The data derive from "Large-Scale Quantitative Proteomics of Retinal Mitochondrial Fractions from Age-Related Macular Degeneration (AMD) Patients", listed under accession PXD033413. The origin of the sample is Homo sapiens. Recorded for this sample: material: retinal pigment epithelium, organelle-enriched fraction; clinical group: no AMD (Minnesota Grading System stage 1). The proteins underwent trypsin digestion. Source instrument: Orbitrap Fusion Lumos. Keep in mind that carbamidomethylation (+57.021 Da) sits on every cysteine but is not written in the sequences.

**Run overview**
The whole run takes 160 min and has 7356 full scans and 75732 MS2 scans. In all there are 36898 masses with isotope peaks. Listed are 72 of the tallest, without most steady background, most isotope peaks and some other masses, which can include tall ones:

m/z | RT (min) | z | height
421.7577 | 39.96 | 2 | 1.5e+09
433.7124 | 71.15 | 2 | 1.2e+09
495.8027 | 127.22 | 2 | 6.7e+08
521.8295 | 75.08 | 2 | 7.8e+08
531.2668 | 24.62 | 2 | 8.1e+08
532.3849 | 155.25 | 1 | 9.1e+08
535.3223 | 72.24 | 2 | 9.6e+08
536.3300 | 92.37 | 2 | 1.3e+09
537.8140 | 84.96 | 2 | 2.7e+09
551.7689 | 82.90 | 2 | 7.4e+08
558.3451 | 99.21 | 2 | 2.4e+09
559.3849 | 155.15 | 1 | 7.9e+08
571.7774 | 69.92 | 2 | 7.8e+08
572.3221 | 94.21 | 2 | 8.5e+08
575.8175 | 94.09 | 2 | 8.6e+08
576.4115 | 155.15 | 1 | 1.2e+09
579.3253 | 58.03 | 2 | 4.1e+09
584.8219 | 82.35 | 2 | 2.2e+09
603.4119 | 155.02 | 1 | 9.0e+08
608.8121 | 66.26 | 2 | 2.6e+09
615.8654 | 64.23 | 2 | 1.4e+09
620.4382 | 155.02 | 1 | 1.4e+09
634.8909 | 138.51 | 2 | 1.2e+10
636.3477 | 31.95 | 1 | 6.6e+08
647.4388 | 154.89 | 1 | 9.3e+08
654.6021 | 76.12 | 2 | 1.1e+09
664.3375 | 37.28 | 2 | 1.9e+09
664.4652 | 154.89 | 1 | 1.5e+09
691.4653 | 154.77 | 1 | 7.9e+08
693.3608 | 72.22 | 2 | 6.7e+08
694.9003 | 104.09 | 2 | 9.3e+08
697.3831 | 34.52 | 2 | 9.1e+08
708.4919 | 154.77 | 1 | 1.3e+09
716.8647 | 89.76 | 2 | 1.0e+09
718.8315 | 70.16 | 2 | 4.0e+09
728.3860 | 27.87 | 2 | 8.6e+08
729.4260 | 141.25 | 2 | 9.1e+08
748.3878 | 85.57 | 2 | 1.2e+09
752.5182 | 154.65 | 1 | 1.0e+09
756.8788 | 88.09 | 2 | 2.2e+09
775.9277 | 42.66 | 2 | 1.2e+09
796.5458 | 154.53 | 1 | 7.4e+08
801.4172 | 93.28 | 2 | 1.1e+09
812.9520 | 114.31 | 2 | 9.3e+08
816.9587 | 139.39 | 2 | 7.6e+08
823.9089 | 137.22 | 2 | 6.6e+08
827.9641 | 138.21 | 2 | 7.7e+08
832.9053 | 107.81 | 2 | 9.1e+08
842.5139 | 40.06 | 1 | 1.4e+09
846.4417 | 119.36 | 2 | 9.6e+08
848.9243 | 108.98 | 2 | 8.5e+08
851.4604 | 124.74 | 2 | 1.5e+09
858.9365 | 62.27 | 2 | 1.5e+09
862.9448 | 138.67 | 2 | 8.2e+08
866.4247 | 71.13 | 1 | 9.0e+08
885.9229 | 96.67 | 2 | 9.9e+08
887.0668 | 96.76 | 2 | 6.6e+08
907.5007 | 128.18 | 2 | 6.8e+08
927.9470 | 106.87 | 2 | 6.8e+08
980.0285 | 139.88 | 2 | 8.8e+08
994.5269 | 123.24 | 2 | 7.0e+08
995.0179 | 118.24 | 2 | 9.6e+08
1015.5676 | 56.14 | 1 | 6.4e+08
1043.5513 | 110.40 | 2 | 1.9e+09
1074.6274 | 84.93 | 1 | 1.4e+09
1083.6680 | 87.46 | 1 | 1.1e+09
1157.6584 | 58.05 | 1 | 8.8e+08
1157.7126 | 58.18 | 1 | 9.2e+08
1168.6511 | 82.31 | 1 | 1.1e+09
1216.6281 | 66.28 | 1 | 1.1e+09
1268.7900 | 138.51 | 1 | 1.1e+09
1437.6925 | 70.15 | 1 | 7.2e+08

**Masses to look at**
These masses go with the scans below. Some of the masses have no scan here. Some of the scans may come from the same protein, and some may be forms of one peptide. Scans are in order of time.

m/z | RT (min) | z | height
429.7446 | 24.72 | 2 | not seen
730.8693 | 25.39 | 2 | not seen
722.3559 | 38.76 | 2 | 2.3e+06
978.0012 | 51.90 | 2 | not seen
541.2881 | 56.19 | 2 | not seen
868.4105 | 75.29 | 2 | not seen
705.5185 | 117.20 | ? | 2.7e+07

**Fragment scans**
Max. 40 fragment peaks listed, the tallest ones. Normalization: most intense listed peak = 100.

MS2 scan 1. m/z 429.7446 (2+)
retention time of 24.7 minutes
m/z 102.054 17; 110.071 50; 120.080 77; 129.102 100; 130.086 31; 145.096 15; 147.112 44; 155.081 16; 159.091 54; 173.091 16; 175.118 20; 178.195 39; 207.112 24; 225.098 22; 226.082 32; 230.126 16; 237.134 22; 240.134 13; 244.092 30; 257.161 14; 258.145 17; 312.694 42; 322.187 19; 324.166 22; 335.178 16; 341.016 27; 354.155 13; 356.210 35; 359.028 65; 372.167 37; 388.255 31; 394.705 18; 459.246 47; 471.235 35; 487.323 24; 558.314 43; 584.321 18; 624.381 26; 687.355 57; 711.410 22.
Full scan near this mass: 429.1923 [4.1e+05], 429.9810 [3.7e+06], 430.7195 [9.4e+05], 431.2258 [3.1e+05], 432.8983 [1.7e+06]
Identified fragments:
147.112 y1 +K
388.255 y3 +LQ
487.323 y4 +V
624.381 y5 +H
312.694 y5²⁺
711.410 y6 +S
356.210 y6²⁺
372.167 b3 +FSH
471.235 b4 +V
584.321 b5 +L
129.102 y1-H2O
130.086 y1-NH3
257.161 y2-H2O
258.145 y2-NH3
354.155 b3-H2O
207.112 a2
225.098 SH internal
237.134 HV internal
324.166 SHV internal
110.071 H immonium
120.080 F immonium
Best hit: FSHVLQK
Assignment confidence: almost certain, 99%
Protein: Brefeldin A-inhibited guanine nucleotide-exchange protein 2 (ARFGEF2, Q9Y6D5)

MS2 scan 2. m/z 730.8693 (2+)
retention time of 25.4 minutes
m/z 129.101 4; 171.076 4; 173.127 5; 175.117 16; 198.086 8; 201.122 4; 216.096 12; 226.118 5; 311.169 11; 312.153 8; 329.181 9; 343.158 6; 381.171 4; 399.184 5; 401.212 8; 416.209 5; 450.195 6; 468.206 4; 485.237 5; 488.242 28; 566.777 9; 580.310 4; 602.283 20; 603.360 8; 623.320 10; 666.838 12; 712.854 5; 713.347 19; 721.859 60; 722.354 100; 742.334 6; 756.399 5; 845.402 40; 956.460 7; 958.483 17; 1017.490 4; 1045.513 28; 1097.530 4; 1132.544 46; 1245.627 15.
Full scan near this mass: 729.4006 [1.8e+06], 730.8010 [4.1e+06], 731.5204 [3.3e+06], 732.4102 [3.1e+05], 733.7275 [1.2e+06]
Identified fragments:
175.117 y1 +R
488.242 y4 +PSE
602.283 y5 +N
845.402 y7 +DK
958.483 y8 +I
1045.513 y9 +S
1132.544 y10 +S
566.777 y10²⁺
1245.627 y11 +L
623.320 y11²⁺
666.838 y12²⁺ +S
216.096 b2 +QS
329.181 b3 +L
416.209 b4 +S
198.086 b2-H2O
311.169 b3-H2O
312.153 b3-NH3
399.184 b4-NH3
485.237 b5-H2O
713.347 b7-H2O
956.460 b9-NH3
721.859 parent-H2O²⁺
722.354 parent-NH3²⁺
173.127 SL-CO internal
201.122 SL internal
Best hit: QSLSSIDKNPSER
Assignment confidence: almost certain, 99%
Protein: Brefeldin A-inhibited guanine nucleotide-exchange protein 2 (ARFGEF2, Q9Y6D5)

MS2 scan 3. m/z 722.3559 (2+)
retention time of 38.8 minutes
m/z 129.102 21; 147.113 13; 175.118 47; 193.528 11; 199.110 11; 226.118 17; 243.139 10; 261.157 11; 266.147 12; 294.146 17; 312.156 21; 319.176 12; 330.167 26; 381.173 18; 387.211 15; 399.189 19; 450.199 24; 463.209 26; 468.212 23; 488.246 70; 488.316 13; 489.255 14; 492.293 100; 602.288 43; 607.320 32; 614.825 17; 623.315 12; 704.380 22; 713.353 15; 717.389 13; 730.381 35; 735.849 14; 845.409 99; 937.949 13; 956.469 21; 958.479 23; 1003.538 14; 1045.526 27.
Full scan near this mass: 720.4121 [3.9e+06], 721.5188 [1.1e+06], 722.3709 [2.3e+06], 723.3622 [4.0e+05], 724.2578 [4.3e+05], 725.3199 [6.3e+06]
Compared with scan 2, this peptide measures about 17.03 Da lighter. Shared peaks include that scan's y1, y4, y5, y7, y9 and y11²⁺. Moved by the same mass: scan 2's b3 to 312.156, b4 to 399.189.
Identified fragments:
175.118 y1 +R
488.246 y4 +PSE
602.288 y5 +N
730.381 y6 +K
845.409 y7 +D
1045.526 y9 +SI
623.315 y11²⁺ +LS
312.156 b3 +[Gln->pyro-Glu]-QSL
399.189 b4 +S
956.469 b9
294.146 b3-H2O
381.173 b4-H2O
468.212 b5-H2O
713.353 parent-H2O²⁺
Best hit: [Gln->pyro-Glu]-QSLSSIDKNPSER
Assignment confidence: almost certain, 99%
Protein: Brefeldin A-inhibited guanine nucleotide-exchange protein 2 (ARFGEF2, Q9Y6D5)

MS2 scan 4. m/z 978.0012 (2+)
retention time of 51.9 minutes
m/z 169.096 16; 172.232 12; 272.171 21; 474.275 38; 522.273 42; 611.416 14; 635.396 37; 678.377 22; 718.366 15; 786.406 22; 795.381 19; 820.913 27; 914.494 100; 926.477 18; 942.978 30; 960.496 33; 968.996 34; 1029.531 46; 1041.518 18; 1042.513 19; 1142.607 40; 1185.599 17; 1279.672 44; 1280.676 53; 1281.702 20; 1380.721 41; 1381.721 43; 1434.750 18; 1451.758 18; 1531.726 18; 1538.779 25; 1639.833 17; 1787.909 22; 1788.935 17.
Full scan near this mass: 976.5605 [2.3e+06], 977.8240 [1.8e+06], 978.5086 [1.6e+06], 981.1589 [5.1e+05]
Identified fragments:
522.273 y4
678.377 y5 +R
914.494 y7 +HV
1029.531 y8 +D
1142.607 y9 +L
1279.672 y10 +H
1380.721 y11 +T
1451.758 y12 +A
1538.779 y13 +S
1639.833 y14 +T
169.096 b2 +AP
926.477 b9
1434.750 y12-NH3
795.381 b8-H2O
968.996 parent-H2O²⁺
1280.676 y10 13C
1381.721 y11 13C
Best hit: APFTSATHLDHVRPMFK
Assignment confidence: almost certain, 99%
Protein: Brefeldin A-inhibited guanine nucleotide-exchange protein 2 (ARFGEF2, Q9Y6D5)

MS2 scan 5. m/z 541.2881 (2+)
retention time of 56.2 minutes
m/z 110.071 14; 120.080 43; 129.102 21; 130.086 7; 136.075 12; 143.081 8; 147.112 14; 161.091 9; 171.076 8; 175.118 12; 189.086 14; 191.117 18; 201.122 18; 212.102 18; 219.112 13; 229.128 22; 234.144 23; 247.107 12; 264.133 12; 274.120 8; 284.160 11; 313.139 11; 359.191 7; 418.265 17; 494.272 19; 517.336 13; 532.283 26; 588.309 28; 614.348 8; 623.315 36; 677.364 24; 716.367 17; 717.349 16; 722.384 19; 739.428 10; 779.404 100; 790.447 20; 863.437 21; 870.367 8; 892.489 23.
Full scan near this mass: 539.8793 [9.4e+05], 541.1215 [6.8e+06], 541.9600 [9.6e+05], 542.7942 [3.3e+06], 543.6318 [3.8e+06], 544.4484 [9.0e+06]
Identified fragments:
147.112 y1 +K
234.144 y2 +S
418.265 y4 +AL
517.336 y5 +V
677.364 y6 +C
790.447 y7 +L
129.102 y1-H2O
130.086 y1-NH3
201.122 y4-NH3²⁺
274.120 b2-H2O
264.133 a2
532.283 parent-H2O²⁺
136.075 Y immonium
Best hit: QYLCVALSK
Assignment confidence: almost certain, 99%
Protein: Brefeldin A-inhibited guanine nucleotide-exchange protein 2 (ARFGEF2, Q9Y6D5) (or a close relative)

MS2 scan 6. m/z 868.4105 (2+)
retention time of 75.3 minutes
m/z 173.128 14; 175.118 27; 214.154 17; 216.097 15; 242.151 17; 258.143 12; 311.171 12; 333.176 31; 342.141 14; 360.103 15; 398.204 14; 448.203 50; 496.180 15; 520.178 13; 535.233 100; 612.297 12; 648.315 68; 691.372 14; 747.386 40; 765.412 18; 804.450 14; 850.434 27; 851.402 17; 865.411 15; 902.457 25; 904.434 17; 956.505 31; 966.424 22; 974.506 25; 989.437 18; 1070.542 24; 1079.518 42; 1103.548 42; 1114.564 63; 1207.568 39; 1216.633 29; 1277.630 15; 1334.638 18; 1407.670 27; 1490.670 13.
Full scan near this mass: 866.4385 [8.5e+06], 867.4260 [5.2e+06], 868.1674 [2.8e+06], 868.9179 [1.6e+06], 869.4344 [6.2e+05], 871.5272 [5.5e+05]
Identified fragments:
333.176 y3 +GEK
448.203 y4 +N[Deamidated]
535.233 y5 +S
648.315 y6 +I
747.386 y7 +V
974.506 y9 +NL
1103.548 y10 +E
1216.633 y11 +L
520.178 b5
989.437 b9
258.143 y2-H2O
956.505 y9-H2O
342.141 b4-H2O
216.097 TN internal
Best hit: SGTNCLENLVISN[Deamidated]GEK
Assignment confidence: almost certain, 99%
Protein: Brefeldin A-inhibited guanine nucleotide-exchange protein 2 (ARFGEF2, Q9Y6D5)

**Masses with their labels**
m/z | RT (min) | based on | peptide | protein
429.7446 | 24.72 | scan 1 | FSHVLQK | ARFGEF2
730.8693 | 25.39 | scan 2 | QSLSSIDKNPSER | ARFGEF2
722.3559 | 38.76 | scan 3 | [Gln->pyro-Glu]-QSLSSIDKNPSER | ARFGEF2
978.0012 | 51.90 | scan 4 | APFTSATHLDHVRPMFK | ARFGEF2
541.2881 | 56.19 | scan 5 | QYLCVALSK | ARFGEF2 (or a close relative)
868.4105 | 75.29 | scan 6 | SGTNCLENLVISN[Deamidated]GEK | ARFGEF2
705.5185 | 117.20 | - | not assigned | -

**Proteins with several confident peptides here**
- Scans 1, 2, 3, 4, 5 and 6: 5 peptides of Brefeldin A-inhibited guanine nucleotide-exchange protein 2 (ARFGEF2, Q9Y6D5). These scans cover residues 366-372, 434-442, 879-895, 1446-1461 and 1510-1522 of its 1785 residues. 1 of the peptides could also come from a close relative.